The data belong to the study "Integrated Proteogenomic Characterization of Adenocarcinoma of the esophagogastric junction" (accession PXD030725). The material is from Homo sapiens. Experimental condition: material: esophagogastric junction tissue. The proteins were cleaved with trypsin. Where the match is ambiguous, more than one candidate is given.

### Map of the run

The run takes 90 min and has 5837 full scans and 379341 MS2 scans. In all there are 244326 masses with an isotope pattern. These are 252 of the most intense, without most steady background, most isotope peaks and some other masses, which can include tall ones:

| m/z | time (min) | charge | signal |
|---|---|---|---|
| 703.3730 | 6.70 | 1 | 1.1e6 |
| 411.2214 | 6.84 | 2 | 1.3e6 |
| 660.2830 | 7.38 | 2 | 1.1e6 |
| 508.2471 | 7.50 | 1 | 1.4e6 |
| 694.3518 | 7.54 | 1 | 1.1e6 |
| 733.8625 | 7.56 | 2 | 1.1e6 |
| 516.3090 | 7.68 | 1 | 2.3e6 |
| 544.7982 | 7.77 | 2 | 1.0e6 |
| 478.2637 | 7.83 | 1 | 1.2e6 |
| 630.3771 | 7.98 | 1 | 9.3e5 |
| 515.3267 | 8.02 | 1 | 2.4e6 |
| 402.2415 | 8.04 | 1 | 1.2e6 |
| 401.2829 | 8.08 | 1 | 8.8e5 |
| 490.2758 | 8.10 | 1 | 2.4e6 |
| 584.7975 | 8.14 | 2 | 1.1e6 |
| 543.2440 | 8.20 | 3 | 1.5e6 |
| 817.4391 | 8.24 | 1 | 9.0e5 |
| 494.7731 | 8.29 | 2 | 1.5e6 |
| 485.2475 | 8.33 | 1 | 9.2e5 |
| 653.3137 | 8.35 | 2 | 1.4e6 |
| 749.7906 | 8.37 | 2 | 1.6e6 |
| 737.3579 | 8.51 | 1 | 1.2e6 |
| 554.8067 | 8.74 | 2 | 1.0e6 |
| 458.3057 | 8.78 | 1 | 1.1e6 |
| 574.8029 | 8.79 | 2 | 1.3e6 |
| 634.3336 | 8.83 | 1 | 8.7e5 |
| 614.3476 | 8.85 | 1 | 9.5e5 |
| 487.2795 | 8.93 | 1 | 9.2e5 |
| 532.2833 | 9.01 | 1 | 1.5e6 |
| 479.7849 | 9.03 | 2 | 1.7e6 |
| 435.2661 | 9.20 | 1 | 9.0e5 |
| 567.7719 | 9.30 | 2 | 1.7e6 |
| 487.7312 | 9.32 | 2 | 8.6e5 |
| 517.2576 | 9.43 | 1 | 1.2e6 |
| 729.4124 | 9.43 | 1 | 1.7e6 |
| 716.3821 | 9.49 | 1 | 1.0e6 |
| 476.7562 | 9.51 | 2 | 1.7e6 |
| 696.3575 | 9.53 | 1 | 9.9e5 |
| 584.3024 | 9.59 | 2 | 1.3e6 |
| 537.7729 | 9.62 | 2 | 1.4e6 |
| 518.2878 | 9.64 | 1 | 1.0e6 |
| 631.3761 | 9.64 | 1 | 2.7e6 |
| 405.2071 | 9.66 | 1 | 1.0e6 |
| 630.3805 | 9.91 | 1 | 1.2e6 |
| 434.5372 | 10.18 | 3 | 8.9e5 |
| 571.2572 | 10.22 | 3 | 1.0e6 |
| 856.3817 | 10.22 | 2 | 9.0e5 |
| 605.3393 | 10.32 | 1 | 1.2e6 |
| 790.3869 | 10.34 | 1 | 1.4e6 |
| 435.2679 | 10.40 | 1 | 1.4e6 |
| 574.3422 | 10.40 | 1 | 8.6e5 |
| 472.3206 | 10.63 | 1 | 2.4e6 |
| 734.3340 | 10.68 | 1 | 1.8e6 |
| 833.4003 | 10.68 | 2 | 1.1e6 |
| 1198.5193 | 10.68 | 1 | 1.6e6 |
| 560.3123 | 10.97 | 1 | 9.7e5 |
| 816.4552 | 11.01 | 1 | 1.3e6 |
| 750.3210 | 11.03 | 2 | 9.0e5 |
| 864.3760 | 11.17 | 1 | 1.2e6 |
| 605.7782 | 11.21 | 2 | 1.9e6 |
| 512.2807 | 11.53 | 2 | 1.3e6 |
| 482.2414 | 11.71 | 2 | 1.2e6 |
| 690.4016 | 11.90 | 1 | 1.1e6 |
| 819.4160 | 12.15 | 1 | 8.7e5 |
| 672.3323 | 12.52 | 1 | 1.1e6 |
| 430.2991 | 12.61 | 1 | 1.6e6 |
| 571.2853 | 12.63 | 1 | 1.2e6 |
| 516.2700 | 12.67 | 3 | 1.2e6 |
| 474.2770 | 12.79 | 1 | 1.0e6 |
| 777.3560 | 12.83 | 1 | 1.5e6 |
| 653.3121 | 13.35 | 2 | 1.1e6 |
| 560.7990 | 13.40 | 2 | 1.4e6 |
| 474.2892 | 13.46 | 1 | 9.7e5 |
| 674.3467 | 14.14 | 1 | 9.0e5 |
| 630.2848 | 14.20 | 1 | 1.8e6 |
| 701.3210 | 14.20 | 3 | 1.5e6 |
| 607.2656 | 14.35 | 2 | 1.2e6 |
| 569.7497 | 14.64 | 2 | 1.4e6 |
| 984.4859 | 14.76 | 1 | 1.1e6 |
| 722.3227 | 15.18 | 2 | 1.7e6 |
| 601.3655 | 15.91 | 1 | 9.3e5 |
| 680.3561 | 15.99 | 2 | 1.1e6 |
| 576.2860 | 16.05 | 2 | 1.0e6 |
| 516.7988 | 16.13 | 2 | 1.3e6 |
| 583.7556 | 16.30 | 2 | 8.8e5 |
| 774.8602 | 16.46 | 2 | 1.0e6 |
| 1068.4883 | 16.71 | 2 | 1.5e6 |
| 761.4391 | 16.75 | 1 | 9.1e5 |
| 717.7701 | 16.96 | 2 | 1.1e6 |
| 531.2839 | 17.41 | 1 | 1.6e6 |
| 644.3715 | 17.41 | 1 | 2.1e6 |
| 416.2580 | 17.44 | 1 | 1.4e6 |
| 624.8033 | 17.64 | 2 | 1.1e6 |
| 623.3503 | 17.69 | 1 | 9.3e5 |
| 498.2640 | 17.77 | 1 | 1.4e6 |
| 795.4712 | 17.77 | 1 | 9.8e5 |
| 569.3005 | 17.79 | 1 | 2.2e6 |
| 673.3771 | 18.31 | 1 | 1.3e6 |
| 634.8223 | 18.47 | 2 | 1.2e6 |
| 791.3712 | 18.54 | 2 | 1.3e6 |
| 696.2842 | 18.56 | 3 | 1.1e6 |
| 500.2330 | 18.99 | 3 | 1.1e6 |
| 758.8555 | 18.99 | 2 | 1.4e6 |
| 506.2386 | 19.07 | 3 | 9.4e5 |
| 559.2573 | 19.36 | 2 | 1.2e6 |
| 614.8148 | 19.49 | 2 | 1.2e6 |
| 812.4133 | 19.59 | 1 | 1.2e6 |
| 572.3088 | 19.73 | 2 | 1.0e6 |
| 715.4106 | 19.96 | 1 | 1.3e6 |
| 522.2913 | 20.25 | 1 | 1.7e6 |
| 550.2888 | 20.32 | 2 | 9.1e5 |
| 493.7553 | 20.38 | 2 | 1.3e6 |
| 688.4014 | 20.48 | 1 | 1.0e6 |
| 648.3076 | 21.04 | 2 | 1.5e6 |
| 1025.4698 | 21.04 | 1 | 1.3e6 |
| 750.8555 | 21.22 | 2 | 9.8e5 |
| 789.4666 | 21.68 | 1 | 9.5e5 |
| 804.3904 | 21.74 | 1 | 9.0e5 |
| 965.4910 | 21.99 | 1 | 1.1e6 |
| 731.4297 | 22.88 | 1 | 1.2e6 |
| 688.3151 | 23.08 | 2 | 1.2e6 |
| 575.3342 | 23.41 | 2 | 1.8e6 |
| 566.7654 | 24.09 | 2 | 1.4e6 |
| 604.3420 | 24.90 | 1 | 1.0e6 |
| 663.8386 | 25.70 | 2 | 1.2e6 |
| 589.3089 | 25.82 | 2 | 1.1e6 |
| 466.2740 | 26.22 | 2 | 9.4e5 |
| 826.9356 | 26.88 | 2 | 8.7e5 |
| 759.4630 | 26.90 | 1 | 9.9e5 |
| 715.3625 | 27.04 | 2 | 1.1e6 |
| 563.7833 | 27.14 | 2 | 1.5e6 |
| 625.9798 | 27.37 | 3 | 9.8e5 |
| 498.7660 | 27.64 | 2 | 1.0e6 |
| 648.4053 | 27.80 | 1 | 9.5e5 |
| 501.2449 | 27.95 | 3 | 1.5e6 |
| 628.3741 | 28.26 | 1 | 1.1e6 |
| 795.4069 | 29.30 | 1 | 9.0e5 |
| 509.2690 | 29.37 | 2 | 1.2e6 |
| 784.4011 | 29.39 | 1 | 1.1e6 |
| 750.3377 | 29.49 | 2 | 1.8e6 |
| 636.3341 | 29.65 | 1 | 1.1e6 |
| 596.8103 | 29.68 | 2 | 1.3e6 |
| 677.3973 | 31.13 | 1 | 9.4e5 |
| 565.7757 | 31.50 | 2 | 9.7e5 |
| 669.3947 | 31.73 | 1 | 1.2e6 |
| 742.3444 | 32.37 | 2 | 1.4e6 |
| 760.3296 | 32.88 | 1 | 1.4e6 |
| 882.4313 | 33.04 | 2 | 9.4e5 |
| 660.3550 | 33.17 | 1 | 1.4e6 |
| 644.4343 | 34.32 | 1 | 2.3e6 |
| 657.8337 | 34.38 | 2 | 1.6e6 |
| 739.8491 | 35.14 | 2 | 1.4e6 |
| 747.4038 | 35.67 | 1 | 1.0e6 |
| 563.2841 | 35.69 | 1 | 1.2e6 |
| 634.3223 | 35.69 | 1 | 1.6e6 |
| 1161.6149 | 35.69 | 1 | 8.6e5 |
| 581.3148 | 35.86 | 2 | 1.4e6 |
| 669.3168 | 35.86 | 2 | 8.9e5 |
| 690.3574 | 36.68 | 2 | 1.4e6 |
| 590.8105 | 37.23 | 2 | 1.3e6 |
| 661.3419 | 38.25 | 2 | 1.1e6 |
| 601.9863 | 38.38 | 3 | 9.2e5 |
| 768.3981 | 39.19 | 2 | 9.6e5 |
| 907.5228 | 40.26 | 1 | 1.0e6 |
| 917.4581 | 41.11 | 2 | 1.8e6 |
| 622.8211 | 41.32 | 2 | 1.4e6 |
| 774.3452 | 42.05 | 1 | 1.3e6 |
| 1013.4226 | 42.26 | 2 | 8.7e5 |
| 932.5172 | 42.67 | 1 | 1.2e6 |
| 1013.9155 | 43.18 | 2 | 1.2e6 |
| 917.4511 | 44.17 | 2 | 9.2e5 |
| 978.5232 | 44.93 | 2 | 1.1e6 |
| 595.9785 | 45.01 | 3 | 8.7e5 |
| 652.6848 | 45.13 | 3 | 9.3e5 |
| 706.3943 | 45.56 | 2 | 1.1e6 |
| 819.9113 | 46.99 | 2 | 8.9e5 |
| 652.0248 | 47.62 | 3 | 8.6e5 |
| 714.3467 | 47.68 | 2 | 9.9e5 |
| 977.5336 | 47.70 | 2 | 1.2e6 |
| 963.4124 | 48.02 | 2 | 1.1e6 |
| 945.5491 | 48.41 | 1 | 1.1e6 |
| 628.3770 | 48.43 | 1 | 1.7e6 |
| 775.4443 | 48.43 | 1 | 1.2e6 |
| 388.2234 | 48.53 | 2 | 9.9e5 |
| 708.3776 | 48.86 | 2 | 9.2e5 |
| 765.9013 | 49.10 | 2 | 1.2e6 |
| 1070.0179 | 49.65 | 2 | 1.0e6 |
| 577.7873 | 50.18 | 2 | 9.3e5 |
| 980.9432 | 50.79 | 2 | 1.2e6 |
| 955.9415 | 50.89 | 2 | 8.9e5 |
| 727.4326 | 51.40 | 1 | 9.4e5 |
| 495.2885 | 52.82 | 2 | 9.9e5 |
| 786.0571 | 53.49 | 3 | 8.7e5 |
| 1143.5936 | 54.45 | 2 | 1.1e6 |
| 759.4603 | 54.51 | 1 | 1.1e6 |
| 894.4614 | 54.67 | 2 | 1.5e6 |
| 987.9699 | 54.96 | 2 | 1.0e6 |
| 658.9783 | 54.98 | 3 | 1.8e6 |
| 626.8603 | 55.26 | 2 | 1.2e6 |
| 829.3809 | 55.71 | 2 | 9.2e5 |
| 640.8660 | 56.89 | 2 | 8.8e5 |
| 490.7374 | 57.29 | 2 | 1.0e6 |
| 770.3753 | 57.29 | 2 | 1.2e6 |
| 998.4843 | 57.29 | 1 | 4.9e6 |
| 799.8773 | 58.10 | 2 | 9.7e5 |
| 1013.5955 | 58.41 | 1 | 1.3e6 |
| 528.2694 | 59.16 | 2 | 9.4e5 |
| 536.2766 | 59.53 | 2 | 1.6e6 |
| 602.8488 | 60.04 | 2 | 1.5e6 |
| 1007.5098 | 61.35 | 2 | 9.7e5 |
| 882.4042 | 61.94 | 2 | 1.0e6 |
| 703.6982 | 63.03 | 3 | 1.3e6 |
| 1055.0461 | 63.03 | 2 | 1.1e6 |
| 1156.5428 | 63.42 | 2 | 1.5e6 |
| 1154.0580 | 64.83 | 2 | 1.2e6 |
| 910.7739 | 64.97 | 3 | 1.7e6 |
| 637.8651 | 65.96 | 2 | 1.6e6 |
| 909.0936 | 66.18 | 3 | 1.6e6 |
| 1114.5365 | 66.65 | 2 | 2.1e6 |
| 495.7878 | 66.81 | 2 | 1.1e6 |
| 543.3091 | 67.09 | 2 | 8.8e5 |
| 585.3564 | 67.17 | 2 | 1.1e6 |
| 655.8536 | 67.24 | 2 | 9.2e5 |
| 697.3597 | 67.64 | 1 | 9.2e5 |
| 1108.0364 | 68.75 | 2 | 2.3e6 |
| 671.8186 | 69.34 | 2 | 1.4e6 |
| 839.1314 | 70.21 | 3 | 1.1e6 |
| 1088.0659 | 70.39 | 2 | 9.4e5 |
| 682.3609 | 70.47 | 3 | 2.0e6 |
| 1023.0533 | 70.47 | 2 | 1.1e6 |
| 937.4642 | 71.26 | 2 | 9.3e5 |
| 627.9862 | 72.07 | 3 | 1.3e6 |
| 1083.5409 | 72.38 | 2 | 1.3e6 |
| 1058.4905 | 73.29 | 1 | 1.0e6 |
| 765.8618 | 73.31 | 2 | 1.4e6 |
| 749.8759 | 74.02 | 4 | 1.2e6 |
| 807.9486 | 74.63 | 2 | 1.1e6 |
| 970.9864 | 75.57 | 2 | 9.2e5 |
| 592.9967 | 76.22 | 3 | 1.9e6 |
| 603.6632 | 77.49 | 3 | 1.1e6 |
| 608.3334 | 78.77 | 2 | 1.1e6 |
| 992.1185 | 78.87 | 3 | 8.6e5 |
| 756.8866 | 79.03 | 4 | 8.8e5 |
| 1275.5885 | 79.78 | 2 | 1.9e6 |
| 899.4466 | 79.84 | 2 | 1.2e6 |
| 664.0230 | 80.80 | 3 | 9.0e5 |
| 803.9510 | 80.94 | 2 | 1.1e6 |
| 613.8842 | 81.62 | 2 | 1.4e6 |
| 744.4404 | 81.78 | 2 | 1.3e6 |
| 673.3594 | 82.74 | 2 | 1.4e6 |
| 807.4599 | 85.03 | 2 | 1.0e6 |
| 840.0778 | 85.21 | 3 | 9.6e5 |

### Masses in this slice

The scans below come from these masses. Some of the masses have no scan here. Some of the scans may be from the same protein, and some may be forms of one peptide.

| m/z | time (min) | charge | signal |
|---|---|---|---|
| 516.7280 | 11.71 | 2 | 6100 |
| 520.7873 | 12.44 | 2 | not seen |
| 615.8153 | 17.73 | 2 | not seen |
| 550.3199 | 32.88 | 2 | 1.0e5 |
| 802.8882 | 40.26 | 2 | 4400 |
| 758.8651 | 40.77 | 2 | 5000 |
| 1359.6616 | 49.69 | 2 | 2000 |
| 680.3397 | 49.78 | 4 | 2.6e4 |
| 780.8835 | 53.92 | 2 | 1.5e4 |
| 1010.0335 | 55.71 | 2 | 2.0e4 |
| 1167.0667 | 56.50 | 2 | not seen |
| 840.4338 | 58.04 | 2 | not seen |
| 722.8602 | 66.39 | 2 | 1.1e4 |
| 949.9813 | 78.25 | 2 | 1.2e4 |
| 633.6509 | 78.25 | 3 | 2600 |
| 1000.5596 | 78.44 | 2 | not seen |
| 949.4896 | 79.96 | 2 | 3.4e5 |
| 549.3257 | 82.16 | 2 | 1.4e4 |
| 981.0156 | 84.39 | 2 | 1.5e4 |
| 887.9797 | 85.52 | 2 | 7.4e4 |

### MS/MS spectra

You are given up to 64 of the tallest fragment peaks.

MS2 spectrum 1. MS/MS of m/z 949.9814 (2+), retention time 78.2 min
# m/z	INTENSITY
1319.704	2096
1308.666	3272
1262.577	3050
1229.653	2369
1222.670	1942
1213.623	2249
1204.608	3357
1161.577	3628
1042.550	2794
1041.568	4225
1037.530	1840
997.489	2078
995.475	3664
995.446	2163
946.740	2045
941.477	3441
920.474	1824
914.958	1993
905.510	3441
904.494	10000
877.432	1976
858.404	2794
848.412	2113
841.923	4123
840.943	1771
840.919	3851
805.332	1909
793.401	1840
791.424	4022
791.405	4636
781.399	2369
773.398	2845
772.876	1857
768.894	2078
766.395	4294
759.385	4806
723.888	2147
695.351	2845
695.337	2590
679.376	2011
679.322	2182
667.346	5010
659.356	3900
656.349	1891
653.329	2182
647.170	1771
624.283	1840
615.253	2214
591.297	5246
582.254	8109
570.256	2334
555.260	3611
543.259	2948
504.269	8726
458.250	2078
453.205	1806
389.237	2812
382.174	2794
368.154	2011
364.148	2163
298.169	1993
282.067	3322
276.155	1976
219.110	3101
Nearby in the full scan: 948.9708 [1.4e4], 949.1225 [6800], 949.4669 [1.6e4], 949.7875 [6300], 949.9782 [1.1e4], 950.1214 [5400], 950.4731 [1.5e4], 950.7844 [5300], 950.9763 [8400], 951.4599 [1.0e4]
Rank 1: AFYAELYHIISSN[+0.9840]LEK
Assignment confidence: 0.95
Alternative assignments: nothing close
Assigned peaks: 904.494 is y8, 504.269 is y4, 582.254 is b5, 591.297 is y5, 667.346 is a6, 759.385 is y13++, 791.405 is y7, 1041.568 is y9, 659.356 is y11++, 840.919 is y14++, 995.475 is b8, 941.477 is precursor-NH3++, 1204.608 is y10, 1308.666 is b11, 219.110 is b2, 543.259 is int. ELYH, 773.398 is y7-H2O, 389.237 is y3, 382.174 is b3, 858.404 is b7, 695.337 is b6, 364.148 is int. YAE, 723.888 is y12++, 276.155 is y2, 453.205 is b4

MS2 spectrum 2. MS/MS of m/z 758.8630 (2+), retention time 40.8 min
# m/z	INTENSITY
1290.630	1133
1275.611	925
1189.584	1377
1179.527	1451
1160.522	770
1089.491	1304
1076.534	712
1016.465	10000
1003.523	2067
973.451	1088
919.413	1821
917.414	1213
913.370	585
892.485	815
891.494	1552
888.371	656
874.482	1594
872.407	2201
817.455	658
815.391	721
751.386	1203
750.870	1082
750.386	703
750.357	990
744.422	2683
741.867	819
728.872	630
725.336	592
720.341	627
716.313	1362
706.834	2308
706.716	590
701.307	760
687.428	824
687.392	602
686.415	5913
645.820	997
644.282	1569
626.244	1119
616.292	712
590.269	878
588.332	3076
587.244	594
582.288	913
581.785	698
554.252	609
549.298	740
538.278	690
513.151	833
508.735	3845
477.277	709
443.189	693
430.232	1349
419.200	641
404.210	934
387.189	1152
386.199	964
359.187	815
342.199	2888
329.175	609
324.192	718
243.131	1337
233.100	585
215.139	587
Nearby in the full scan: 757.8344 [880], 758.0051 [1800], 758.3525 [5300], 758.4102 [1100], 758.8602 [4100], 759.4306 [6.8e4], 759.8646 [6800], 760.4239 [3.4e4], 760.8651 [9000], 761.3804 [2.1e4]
Rank 1: IED[-18.0106]GNDFGVAIQEK
Assignment confidence: 0.20
Alternative assignments: IEDGND[-18.0106]FGVAIQEK, probability 0.20
Same sequence; the site is what is uncertain.
Assigned peaks (first sequence): 588.332 is y5, 744.422 is y7, 874.482 is y8-NH3, 891.494 is y8, 243.131 is b2, 387.189 is y3-NH3, 626.244 is b6, 750.357 is precursor-NH3++, 386.199 is y3-H2O, 404.210 is y3, 687.392 is y6, 215.139 is a2

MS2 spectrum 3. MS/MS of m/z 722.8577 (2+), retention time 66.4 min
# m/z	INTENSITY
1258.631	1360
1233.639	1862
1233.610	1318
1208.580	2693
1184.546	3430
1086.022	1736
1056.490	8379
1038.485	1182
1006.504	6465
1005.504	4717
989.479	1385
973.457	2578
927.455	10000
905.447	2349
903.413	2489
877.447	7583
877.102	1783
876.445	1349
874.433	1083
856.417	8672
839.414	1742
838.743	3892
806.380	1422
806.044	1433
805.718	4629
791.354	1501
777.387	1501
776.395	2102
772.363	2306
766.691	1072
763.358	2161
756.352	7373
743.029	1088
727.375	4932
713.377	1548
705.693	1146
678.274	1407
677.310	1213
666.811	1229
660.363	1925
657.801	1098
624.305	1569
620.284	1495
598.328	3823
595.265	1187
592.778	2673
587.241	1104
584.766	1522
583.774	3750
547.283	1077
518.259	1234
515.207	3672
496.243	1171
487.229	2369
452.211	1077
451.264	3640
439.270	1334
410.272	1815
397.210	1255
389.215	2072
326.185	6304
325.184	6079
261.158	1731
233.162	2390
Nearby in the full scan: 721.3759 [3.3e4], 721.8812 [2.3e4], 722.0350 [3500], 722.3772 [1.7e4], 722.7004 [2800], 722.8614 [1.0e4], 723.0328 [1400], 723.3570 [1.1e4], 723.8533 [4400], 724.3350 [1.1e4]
Rank 1: LFQEAEEFLYR
Assignment confidence: 0.99
Alternative assignments: nothing close
Assigned peaks: 927.455 is y7, 856.417 is y6, 1056.490 is y8, 727.375 is y5, 598.328 is y4, 583.774 is y9-H2O++, 451.264 is y3, 1184.546 is y9, 592.778 is y9++, 233.162 is a2, 389.215 is b3, 261.158 is b2, 518.259 is b4, 1038.485 is y8-H2O, 657.801 is y10-NH3++

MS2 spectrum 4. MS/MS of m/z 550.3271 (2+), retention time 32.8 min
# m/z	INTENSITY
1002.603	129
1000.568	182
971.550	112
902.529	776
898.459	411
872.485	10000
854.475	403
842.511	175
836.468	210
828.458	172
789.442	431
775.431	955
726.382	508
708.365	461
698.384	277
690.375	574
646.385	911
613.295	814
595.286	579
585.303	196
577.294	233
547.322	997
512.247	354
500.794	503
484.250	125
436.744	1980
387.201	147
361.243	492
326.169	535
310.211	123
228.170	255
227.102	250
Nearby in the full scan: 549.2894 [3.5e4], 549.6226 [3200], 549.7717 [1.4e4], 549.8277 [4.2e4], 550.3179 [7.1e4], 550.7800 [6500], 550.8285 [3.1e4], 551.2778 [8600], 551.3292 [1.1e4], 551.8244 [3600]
Rank 1: VKPEVWTLK
Assignment confidence: 0.99
Alternative assignments: nothing close
Assigned peaks: 872.485 is y7, 436.744 is y7++, 547.322 is y4, 775.431 is y6, 646.385 is y5, 613.295 is int. PEVWT, 326.169 is int. PEV, 726.382 is int. PEVWTL, 500.794 is y8++, 361.243 is y3, 854.475 is y7-H2O, 512.247 is int. PEVW, 228.170 is b2, 227.102 is int. PE, 1000.568 is y8, 387.201 is int. VWT

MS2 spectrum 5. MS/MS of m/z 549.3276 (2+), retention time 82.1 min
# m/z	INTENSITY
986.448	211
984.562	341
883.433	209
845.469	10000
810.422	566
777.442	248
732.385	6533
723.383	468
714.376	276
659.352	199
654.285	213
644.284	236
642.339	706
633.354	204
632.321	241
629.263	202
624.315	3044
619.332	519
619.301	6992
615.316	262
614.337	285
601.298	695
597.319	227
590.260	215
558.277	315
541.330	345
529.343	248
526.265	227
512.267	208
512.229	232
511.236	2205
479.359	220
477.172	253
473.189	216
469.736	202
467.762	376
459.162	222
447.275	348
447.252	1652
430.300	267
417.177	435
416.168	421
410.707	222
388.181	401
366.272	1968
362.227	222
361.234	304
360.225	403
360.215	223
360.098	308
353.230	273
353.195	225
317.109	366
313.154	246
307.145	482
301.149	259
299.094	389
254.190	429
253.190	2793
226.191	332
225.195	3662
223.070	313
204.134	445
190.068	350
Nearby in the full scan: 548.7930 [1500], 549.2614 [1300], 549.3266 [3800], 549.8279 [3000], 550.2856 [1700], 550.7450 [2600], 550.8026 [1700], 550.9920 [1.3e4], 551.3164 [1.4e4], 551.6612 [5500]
Rank 1: no reliable match

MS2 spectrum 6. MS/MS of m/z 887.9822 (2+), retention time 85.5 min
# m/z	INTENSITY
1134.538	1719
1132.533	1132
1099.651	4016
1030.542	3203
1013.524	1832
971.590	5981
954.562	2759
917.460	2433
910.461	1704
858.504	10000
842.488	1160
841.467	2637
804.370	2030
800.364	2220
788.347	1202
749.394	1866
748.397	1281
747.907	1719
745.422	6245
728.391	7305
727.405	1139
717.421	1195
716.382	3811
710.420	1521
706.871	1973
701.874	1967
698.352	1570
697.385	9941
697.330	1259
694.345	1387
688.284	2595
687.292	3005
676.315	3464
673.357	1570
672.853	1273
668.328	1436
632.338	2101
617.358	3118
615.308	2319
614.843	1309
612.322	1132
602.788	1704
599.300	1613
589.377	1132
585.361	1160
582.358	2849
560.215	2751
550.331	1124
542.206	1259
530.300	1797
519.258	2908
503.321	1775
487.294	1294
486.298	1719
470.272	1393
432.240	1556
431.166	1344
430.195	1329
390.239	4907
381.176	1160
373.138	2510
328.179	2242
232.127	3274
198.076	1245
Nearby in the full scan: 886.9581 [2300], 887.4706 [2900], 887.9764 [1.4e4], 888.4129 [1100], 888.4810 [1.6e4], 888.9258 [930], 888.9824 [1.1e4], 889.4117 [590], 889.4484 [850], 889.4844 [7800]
Rank 1: IIYLNQLLQEDSLNV
Assignment confidence: 0.99
Alternative assignments: nothing close
Assigned peaks: 858.504 is b7, 728.391 is b6-NH3, 745.422 is b6, 971.590 is b8, 390.239 is b3, 1099.651 is b9, 676.315 is y6, 232.127 is y2, 1030.542 is y9, 617.358 is b5, 519.258 is int. YLNQ, 954.562 is b8-NH3, 841.467 is b7-NH3, 917.460 is y8, 804.370 is y7, 1013.524 is y9-NH3, 503.321 is b4, 432.240 is y4, 430.195 is int. DSLN, 727.405 is b6-H2O

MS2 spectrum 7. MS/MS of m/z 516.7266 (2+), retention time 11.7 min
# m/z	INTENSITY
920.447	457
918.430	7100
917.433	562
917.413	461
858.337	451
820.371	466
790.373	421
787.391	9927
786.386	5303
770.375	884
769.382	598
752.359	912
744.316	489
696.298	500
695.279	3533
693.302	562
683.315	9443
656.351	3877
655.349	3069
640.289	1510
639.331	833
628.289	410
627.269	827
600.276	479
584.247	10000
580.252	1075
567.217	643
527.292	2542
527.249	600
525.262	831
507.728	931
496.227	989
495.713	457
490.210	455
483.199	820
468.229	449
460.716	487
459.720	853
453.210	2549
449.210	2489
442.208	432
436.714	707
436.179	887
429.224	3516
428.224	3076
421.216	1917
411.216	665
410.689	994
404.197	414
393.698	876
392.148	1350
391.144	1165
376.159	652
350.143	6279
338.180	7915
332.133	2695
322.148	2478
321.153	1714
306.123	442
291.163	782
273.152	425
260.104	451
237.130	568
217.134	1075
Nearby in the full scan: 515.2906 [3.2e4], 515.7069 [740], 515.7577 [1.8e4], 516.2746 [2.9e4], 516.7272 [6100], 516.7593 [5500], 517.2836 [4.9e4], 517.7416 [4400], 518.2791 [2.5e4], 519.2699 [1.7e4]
Rank 1: [-18.0106]-ETHVMDYR
Assignment confidence: 0.65
Alternative assignments: nothing close
Assigned peaks: 584.247 is y4, 683.315 is y5, 338.180 is y2, 350.143 is b3, 695.279 is b6, 332.133 is b3-H2O, 453.210 is y3, 449.210 is b4, 322.148 is a3, 421.216 is a4, 321.153 is y2-NH3, 580.252 is b5, 410.689 is y6++, 507.728 is precursor-H2O++, 436.179 is y3-NH3, 483.199 is int. HVMD, 567.217 is y4-NH3, 820.371 is y6, 858.337 is b7

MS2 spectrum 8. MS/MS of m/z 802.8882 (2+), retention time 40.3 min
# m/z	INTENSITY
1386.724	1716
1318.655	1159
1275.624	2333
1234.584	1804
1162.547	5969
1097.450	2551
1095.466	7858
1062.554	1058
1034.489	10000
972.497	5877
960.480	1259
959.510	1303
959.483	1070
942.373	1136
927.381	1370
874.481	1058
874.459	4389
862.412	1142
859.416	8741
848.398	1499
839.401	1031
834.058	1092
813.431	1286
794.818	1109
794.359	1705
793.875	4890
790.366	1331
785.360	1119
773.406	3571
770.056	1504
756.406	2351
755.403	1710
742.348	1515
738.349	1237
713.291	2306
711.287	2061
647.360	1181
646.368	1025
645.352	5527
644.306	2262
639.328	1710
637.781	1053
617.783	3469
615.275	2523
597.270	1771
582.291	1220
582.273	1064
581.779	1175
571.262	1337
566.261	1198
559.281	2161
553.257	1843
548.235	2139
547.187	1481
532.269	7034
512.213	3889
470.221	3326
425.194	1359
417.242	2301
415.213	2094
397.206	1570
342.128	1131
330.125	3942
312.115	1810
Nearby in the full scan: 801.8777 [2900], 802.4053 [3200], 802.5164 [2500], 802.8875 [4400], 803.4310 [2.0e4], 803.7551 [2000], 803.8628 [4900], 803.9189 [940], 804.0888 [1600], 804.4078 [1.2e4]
Rank 1: EAELQC[+57.0215]TQLDLER
Assignment confidence: 0.99
Alternative assignments: nothing close
Assigned peaks: 1034.489 is y8, 532.269 is y4, 1162.547 is y9, 645.352 is y5, 793.875 is precursor-H2O++, 874.459 is y7, 330.125 is b3, 773.406 is y6, 1275.624 is y10, 713.291 is b6-H2O, 417.242 is y3, 553.257 is b5-H2O, 312.115 is b3-H2O, 755.403 is y6-H2O, 794.359 is precursor-NH3++, 425.194 is b4-H2O, 571.262 is b5, 738.349 is y12++, 581.779 is y9++, 942.373 is b8-H2O

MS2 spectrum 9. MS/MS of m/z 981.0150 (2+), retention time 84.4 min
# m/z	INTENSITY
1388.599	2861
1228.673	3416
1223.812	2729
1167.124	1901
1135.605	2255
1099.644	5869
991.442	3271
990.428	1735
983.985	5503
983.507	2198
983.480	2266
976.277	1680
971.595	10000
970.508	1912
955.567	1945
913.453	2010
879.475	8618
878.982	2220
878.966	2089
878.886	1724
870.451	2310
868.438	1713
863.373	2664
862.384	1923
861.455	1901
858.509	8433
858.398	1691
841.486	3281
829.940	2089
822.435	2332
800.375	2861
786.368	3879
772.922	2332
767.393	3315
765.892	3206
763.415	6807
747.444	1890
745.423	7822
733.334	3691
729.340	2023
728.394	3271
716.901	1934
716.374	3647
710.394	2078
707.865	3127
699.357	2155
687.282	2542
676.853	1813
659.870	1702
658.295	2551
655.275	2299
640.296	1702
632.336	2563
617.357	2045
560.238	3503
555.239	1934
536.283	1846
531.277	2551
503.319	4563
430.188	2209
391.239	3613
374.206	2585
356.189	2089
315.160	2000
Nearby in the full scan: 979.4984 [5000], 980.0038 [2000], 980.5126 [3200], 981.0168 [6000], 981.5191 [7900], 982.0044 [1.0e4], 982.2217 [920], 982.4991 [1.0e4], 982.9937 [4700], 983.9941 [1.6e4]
Relative to scan 6, the neutral mass is about 186.07 Da heavier. Shared peaks include scan 6's b4, b5, b6, b7, b8 and b9. Shifted by that mass: that scan's y6 to 862.384 (y8 here), y7 to 990.428 (y9 here).
Rank 1: IIYLNQLLQEDSLNVAD
Assignment confidence: 0.99
Alternative assignments: nothing close
Assigned peaks: 971.595 is b8, 858.509 is b7, 745.423 is b6, 1099.644 is b9, 503.319 is b4, 733.334 is y7, 1228.673 is b10, 841.486 is b7-NH3, 728.394 is b6-NH3, 531.277 is y5, 356.189 is int. LNQ, 617.357 is b5, 862.384 is y8, 990.428 is y9

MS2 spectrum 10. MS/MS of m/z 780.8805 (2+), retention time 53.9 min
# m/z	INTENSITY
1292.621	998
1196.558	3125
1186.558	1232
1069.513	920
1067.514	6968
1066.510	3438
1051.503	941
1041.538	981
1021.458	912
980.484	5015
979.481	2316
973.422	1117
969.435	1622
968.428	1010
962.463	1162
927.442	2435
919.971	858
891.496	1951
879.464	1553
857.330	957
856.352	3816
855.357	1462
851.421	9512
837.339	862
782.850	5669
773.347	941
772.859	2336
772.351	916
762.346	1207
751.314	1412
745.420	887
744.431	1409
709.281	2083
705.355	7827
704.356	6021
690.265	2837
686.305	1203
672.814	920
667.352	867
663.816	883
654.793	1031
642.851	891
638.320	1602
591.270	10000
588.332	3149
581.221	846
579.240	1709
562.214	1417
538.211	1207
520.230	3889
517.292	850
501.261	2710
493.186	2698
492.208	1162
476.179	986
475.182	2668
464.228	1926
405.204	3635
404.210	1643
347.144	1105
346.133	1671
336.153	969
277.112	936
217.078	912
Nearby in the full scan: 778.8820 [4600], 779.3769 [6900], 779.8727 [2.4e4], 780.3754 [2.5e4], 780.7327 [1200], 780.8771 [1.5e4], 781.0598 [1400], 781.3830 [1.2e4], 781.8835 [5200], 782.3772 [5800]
Rank 1: [+26.0157]-IEDGNDFGVAIQEK
Assignment confidence: 0.35
Alternative assignments: nothing close
Assigned peaks: 856.352 is b8-H2O, 588.332 is y5, 891.496 is y8, 404.210 is y3, 744.431 is y7, 538.211 is b5-NH3, 973.422 is b9, 1292.621 is y12, 857.330 is b8-NH3, 517.292 is y4

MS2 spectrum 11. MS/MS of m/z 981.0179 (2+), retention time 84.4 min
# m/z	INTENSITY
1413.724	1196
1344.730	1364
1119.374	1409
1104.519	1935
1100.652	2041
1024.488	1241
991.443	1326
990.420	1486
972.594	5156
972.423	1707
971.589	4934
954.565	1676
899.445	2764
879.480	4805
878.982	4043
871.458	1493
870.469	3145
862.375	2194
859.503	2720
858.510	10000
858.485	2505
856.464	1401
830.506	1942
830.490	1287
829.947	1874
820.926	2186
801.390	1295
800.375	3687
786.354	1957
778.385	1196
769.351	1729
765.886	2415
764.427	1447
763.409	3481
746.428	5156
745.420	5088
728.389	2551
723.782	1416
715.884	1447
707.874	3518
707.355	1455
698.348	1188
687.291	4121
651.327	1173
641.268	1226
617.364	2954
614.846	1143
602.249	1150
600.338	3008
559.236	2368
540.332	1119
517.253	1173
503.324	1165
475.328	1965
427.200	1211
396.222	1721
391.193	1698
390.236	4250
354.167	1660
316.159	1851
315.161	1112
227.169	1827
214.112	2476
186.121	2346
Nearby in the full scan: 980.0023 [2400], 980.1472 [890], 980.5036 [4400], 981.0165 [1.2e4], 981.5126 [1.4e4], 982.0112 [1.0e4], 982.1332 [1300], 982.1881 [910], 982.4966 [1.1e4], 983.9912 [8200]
The same precursor as scan 9 and at about the same time. The peaks in common include that scan's b4, b5, b6, b7, b8, y8 and y9.
Rank 1: IIYLNQLLQEDSLNVAD
Assignment confidence: 0.90
Alternative assignments: nothing close
Assigned peaks: 858.510 is b7, 972.594 is b8 isotope, 745.420 is b6, 971.589 is b8, 390.236 is b3, 600.338 is b5-NH3, 617.364 is b5, 728.389 is b6-NH3, 862.375 is y8, 475.328 is a4, 830.506 is a7, 972.423 is y9-H2O, 391.193 is int. YLN, 954.565 is b8-NH3, 990.420 is y9, 1413.724 is b12-NH3, 503.324 is b4

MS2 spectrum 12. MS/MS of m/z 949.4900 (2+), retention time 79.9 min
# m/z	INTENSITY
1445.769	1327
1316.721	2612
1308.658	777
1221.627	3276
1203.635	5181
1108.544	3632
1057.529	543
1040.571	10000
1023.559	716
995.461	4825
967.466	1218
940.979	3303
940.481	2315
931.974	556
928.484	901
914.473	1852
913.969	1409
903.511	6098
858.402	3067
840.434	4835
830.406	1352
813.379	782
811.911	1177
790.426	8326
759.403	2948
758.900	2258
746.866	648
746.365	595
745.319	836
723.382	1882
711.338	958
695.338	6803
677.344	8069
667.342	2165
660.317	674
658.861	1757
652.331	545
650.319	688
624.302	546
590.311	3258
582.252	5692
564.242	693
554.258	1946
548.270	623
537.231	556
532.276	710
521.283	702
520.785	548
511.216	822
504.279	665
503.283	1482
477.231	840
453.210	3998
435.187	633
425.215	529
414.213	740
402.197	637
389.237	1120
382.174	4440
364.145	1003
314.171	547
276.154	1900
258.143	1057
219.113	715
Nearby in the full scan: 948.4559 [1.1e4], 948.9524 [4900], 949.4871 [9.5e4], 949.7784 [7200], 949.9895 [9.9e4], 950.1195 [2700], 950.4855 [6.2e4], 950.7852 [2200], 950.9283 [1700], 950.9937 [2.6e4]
Relative to scan 1, this peptide measures about 0.98 Da lighter. Recurring here: scan 1's b4, b5, b6, b7, b8, b11, y2 and y3. Shifted by that mass: scan 1's y4 to 503.283, y5 to 590.311, y7 to 790.426, y8 to 903.511, y9 to 1040.571.
Rank 1: AFYAELYHIISSNLEK
Assignment confidence: 0.99
Alternative assignments: nothing close
Assigned peaks: 1040.571 is y9, 790.426 is y7, 677.344 is y6, 695.338 is b6, 903.511 is y8, 582.252 is b5, 1203.635 is y10, 840.434 is y14++, 995.461 is b8, 382.174 is b3, 453.210 is b4, 1108.544 is b9, 940.979 is precursor-NH3++, 1221.627 is b10, 590.311 is y5, 858.402 is b7, 759.403 is y13++ isotope, 1316.721 is y11, 940.481 is precursor-H2O++, 758.900 is y13++, 667.342 is a6, 554.258 is a5, 276.154 is y2, 723.382 is y12++, 914.473 is y15++ isotope, 658.861 is y11++, 503.283 is y4, 913.969 is y15++, 830.406 is a7, 1445.769 is y12, 967.466 is a8, 811.911 is b14++, 389.237 is y3, 258.143 is y2-H2O, 477.231 is int. YAEL, 511.216 is int. FYAE, 1308.658 is b11, 414.213 is int. LYH, 219.113 is b2, 521.283 is y9++ isotope, 564.242 is b5-H2O, 660.317 is y6-NH3, 746.866 is b13-H2O++ isotope, 402.197 is int. ISSN, 746.365 is b13-H2O++, 520.785 is y9++, 314.171 is int. AEL, 425.215 is a4

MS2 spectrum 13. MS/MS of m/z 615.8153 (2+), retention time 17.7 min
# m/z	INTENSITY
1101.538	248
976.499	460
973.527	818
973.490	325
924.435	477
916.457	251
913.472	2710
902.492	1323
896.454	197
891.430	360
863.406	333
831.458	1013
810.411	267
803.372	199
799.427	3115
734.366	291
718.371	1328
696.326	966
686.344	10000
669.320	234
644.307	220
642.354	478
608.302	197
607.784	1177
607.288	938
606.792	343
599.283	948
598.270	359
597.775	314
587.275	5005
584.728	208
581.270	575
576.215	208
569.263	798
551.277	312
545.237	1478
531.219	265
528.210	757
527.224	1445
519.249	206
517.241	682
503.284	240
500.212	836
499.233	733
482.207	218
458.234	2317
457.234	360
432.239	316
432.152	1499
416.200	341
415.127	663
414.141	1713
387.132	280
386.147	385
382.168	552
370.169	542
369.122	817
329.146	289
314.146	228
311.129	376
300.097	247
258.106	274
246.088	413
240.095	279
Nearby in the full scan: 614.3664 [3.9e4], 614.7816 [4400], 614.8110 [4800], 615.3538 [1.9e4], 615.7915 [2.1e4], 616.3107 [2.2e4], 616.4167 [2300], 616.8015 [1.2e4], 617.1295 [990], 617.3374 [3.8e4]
Rank 1: EQAALSQAN[+0.9840]GIK
Assignment confidence: 0.75
Alternative assignments: nothing close
Assigned peaks: 718.371 is y7, 902.492 is y9, 831.458 is y8, 973.527 is y10, 382.168 is b4-H2O, 311.129 is b3-H2O, 432.239 is y4, 329.146 is b3, 240.095 is b2-H2O, 258.106 is b2, 503.284 is y5

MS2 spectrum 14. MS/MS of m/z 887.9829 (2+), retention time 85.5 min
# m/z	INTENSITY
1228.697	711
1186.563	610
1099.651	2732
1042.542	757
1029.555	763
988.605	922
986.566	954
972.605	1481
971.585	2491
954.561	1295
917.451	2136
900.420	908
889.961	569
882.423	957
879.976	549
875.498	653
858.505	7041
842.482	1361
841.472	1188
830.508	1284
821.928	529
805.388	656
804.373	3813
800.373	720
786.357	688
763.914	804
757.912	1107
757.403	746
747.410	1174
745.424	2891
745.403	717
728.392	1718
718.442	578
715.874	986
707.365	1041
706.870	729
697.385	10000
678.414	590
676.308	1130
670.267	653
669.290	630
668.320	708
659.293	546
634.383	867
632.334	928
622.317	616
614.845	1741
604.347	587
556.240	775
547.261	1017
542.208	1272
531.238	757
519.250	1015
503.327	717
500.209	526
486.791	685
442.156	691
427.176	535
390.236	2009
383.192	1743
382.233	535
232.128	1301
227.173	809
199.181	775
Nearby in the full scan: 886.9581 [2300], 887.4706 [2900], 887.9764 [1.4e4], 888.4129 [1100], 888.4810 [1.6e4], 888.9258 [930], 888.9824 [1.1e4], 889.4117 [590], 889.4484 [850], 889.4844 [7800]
The same precursor as scan 6 and at about the same time. Shared peaks include that scan's b6, b7, b8, b9, y2, y6, y7 and y8.
Rank 1: IIYLNQLLQEDSLNV
Assignment confidence: 0.99
Alternative assignments: nothing close
Assigned peaks: 858.505 is b7, 804.373 is y7, 745.424 is b6, 1099.651 is b9, 971.585 is b8, 917.451 is y8, 390.236 is b3, 728.392 is b6-NH3, 232.128 is y2, 954.561 is b8-NH3, 830.508 is a7, 841.472 is b7-NH3, 676.308 is y6, 547.261 is y5, 519.250 is int. YLNQ, 900.420 is y8-NH3, 227.173 is b2, 199.181 is a2, 503.327 is b4, 1228.697 is b10, 786.357 is y7-H2O, 659.293 is y6-NH3

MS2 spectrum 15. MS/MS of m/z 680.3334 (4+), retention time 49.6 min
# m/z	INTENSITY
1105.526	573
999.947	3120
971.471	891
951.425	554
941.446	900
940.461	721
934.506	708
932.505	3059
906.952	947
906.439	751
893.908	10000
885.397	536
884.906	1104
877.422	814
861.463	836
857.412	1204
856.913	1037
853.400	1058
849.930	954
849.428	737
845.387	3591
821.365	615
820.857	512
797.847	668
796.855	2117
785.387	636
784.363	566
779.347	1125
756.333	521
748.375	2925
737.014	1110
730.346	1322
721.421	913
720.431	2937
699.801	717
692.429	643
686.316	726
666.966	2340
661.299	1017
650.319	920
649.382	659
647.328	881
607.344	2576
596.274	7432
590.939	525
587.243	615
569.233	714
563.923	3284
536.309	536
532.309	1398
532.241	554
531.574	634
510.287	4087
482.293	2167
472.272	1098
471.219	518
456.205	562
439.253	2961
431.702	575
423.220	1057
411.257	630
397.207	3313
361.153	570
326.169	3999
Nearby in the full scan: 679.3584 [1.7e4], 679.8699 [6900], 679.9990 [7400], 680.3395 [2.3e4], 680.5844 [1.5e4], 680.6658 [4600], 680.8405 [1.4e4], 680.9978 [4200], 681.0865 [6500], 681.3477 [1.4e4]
Rank 1: APLDIPIPDPPPKDDEMETDKQEK
Assignment confidence: 0.98
Alternative assignments: nothing close
Assigned peaks: 893.908 is y15++, 596.274 is y15+++, 510.287 is b5, 326.169 is int. PLD, 845.387 is y14++, 397.207 is b4, 563.923 is y14+++, 999.947 is y17++, 932.505 is b9, 439.253 is int. PLDI, 720.431 is b7, 748.375 is y6, 607.344 is b6, 666.966 is y17+++, 482.293 is a5, 796.855 is y13++, 532.309 is y4, 737.014 is y19+++, 884.906 is y15-H2O++, 423.220 is int. PIPD, 647.328 is y5, 877.422 is y7, 692.429 is a7, 531.574 is y13+++, 456.205 is int. PKDD, 951.425 is y16++, 536.309 is int. PLDIP, 885.397 is y15-NH3++

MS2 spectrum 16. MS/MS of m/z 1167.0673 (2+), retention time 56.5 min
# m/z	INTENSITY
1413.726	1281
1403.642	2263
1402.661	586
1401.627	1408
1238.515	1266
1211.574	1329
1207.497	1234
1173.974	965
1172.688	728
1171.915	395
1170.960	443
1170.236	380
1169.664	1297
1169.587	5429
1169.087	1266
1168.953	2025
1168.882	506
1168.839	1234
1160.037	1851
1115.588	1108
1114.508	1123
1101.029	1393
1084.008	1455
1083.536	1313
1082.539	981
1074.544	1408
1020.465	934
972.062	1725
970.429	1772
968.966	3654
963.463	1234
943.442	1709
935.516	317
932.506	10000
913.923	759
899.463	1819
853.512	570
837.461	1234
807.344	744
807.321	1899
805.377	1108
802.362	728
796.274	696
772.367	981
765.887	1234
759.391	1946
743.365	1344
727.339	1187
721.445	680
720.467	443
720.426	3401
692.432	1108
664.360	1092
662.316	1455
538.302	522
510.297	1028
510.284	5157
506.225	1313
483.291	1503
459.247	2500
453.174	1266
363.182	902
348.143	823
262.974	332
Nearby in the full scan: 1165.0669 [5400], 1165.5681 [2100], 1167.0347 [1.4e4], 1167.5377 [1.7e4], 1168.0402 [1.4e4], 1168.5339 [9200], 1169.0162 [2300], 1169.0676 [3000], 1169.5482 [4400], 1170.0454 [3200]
Relative to scan 15, this peptide measures about 385.18 Da lighter. The peaks in common include scan 15's b5, b7 and b9. Shifted by that mass, divided by the ion's charge: that scan's y6 to 363.182 (y3 here), y17++ to 807.344 (y14++ here).
Rank 1: APLDIPIPDPPPKDDEMETDK
Assignment confidence: 0.90
Alternative assignments: nothing close
Assigned peaks: 932.506 is b9, 968.966 is y17++, 720.426 is b7, 1401.627 is y12, 1207.497 is y10, 692.432 is a7, 510.297 is b5, 363.182 is y3, 807.344 is y14++

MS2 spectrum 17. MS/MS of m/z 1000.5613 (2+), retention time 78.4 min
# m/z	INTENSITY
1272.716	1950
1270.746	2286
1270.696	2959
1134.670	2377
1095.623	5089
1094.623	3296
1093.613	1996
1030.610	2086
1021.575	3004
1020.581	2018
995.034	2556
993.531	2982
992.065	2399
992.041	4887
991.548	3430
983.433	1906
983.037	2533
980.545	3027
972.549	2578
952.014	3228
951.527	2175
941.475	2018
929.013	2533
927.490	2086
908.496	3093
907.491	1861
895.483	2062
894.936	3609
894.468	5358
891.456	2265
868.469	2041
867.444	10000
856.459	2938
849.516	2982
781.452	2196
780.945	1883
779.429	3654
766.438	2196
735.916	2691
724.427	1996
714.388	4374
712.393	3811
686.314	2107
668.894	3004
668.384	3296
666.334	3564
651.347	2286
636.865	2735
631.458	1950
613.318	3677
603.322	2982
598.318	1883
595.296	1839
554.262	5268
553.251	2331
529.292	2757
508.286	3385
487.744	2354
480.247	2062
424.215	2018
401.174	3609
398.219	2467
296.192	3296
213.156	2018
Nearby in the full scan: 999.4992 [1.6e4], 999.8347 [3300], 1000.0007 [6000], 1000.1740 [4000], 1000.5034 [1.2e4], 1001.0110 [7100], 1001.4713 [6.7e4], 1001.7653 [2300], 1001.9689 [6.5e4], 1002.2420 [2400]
Rank 1: VITESTVHLIQLLENYK
Assignment confidence: 0.99
Alternative assignments: nothing close
Assigned peaks: 867.444 is b8, 894.468 is y15++, 992.041 is precursor-NH3++, 712.393 is b7-H2O, 613.318 is b6-H2O, 779.429 is y6, 666.334 is y5, 991.548 is precursor-H2O++, 296.192 is b3-H2O, 980.545 is b9, 1270.696 is y10, 735.916 is y12++, 553.251 is y4, 927.490 is b16++, 213.156 is b2, 424.215 is y3, 1020.581 is y8, 724.427 is b13++, 1093.613 is b10, 907.491 is y7

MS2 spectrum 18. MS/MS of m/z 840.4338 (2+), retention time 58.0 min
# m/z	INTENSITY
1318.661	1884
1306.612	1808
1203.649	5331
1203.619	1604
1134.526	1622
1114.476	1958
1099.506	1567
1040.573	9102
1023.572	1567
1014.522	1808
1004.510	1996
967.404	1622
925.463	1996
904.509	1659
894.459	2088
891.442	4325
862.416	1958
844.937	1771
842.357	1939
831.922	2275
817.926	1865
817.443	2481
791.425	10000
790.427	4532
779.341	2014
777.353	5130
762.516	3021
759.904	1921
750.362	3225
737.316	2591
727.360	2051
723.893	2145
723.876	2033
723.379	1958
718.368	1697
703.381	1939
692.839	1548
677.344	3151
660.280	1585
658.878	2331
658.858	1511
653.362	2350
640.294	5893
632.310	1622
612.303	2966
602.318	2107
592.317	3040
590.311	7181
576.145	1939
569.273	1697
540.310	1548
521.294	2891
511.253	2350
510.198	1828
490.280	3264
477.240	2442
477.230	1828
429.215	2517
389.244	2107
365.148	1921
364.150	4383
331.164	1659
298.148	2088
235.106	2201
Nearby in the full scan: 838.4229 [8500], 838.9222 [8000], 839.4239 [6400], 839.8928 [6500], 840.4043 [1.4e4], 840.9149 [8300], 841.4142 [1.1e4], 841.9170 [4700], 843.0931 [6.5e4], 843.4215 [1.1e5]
Against scan 12, the neutral mass is about 218.11 Da lighter. Recurring here: that scan's y3, y5, y6, y7, y9, y10, y11++ and y12++. Shifted by that mass: scan 12's b6 to 477.230 (b4 here), b7 to 640.294 (b5 here), b8 to 777.353 (b6 here).
Rank 1: YAELYHIISSNLEK
Assignment confidence: 0.99
Alternative assignments: nothing close
Assigned peaks: 1040.573 is y9, 590.311 is y5, 640.294 is b5, 1203.649 is y10, 777.353 is b6, 790.427 is y7, 364.150 is b3, 677.344 is y6, 612.303 is a5, 831.922 is precursor-NH3++, 235.106 is b2, 389.244 is y3, 602.318 is y10++, 723.876 is y12++ isotope, 723.379 is y12++, 477.230 is b4, 658.858 is y11++

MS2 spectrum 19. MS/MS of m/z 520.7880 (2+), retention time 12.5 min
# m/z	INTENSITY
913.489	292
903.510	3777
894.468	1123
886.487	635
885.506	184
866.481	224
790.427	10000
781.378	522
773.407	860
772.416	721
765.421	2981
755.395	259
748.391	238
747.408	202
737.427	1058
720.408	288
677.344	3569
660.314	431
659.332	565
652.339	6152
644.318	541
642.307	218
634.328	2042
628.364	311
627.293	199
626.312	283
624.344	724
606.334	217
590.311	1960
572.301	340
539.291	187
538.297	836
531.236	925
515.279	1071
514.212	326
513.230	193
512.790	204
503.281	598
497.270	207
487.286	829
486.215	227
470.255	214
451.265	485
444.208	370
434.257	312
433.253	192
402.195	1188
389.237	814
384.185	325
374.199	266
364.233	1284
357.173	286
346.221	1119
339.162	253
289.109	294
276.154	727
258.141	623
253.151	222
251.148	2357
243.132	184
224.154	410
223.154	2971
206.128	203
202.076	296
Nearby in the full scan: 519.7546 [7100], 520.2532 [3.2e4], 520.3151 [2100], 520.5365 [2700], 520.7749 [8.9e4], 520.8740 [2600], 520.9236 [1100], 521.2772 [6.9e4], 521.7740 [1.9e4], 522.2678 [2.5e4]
Against scan 18, the neutral mass is about 639.29 Da lighter. The peaks in common include scan 18's y3, y5, y6 and y7.
Rank 1: HIISSNLEK
Assignment confidence: 0.99
Alternative assignments: nothing close
Assigned peaks: 790.427 is y7, 652.339 is b6, 903.510 is y8, 677.344 is y6, 765.421 is b7, 223.154 is a2, 251.148 is b2, 634.328 is b6-H2O, 590.311 is y5, 364.233 is b3, 402.195 is int. ISSN, 894.468 is b8, 346.221 is b3-H2O, 737.427 is a7, 773.407 is y7-NH3, 538.297 is b5, 389.237 is y3, 276.154 is y2, 624.344 is a6, 772.416 is y7-H2O, 886.487 is y8-NH3, 258.141 is y2-H2O, 503.281 is y4, 659.332 is y6-H2O, 451.265 is b4, 660.314 is y6-NH3, 444.208 is int. SNLE, 572.301 is y5-H2O, 357.173 is int. NLE, 339.162 is int. NLE-H2O, 748.391 is b7-NH3, 747.408 is b7-H2O, 433.253 is b4-H2O, 243.132 is int. LE, 885.506 is y8-H2O

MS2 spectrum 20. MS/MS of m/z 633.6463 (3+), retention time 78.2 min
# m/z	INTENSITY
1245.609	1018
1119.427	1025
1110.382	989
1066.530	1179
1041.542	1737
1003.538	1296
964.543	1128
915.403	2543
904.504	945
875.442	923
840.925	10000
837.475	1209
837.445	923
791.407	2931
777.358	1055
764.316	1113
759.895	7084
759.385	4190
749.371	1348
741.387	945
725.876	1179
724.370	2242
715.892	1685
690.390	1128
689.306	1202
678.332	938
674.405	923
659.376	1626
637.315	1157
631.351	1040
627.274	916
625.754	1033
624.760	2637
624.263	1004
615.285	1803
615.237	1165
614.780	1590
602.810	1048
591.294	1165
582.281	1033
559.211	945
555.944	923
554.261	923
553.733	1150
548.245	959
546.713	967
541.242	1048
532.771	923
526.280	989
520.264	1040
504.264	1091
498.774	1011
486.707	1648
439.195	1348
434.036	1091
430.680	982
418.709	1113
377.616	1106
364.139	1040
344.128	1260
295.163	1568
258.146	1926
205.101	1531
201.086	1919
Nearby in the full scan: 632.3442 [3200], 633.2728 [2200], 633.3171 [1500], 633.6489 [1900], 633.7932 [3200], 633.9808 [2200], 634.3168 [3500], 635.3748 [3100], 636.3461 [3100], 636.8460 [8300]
The same neutral mass as scan 1, in a different charge state and at about the same time. Shared peaks include scan 1's y4, y5, y7, y8, y13++ and y14++.
Rank 1: AFYAELYHIISSN[+0.9840]LEK
Assignment confidence: 0.95
Alternative assignments: nothing close
Assigned peaks: 840.925 is y14++, 759.385 is y13++, 791.407 is y7, 258.146 is y2-H2O, 1041.542 is y9, 591.294 is y5, 504.264 is y4, 602.810 is y10++, 904.504 is y8, 678.332 is y6

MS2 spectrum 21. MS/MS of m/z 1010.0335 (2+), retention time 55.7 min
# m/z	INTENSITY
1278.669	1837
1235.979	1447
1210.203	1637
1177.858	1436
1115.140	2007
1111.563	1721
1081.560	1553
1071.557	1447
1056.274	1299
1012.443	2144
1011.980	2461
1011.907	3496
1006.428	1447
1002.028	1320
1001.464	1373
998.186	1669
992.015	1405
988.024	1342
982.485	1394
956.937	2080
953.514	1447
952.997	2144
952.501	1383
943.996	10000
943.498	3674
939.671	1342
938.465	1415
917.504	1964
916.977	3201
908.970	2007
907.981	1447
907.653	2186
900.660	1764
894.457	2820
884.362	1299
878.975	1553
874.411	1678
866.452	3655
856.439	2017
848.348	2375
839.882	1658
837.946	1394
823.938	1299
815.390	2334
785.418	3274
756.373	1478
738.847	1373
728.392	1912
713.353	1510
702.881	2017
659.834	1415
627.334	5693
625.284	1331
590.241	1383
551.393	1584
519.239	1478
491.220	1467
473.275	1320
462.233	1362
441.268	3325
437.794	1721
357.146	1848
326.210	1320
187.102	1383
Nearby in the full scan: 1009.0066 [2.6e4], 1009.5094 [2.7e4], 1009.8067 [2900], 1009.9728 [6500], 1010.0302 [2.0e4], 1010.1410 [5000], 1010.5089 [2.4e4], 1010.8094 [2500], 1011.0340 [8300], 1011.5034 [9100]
Rank 1: IVDLGEEPEKPAPSLVGTAP
Assignment confidence: 0.90
Alternative assignments: nothing close
Assigned peaks: 943.996 is b19-NH3++, 627.334 is b6, 943.498 is b19-H2O++, 866.452 is b17++, 441.268 is b4, 916.977 is b18++, 952.997 is b19++ isotope, 1278.669 is b12, 756.373 is b7, 907.981 is b18-H2O++, 837.946 is b16++, 982.485 is b9, 952.501 is b19++

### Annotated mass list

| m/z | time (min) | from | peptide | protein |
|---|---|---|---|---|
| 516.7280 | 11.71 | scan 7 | [-18.0106]-ETHVMDYR (uncertain) | PSME2, if the peptide is right |
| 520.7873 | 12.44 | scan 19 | HIISSNLEK | PSME2 |
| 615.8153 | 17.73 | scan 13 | EQAALSQAN[+0.9840]GIK (uncertain) | TRIM16 (or a close relative), if the peptide is right |
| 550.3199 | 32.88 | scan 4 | VKPEVWTLK | PSME2 |
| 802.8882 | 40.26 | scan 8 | EAELQC[+57.0215]TQLDLER | TRIM16 |
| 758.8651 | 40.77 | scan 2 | IED[-18.0106]GNDFGVAIQEK (only a guess) | PSME2, if the peptide is right |
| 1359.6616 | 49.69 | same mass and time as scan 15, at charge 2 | APLDIPIPDPPPKDDEMETDKQEK | PSME2 |
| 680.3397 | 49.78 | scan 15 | APLDIPIPDPPPKDDEMETDKQEK | PSME2 |
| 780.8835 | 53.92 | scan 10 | [+26.0157]-IEDGNDFGVAIQEK (only a guess) | PSME2, if the peptide is right |
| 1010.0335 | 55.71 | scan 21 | IVDLGEEPEKPAPSLVGTAP | TRIM16 (or a close relative) |
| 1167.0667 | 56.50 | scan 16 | APLDIPIPDPPPKDDEMETDK | PSME2 |
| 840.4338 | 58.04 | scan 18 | YAELYHIISSNLEK | PSME2 |
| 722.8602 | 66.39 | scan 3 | LFQEAEEFLYR | PSME2 |
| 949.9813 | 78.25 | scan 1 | AFYAELYHIISSN[+0.9840]LEK | PSME2 |
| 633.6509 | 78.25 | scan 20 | AFYAELYHIISSN[+0.9840]LEK | PSME2 |
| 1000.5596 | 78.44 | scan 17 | VITESTVHLIQLLENYK | TRIM16 (or a close relative) |
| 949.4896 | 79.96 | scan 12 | AFYAELYHIISSNLEK | PSME2 |
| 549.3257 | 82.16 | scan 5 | unknown | - |
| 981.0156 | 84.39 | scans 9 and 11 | IIYLNQLLQEDSLNVAD | PSME2 |
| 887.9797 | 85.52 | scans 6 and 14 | IIYLNQLLQEDSLNV | PSME2 |

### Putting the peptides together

- Scans 1, 3, 4, 6, 9, 11, 12, 14, 15, 16, 18, 19 and 20: 9 peptides of Proteasome activator complex subunit 2 (PSME2, Q9UL46). These scans cover residues 24-34, 40-56, 62-85, 107-115 and 211-226 of its 239 residues. Scans 2, 7 and 10 may belong here too.
- Scans 8, 17 and 21: 3 peptides of Tripartite motif-containing protein 16 (TRIM16, O95361). These scans cover residues 173-185, 313-329 and 545-564 of its 564 residues. 2 of the peptides could also come from a close relative. Scan 13 may belong here too.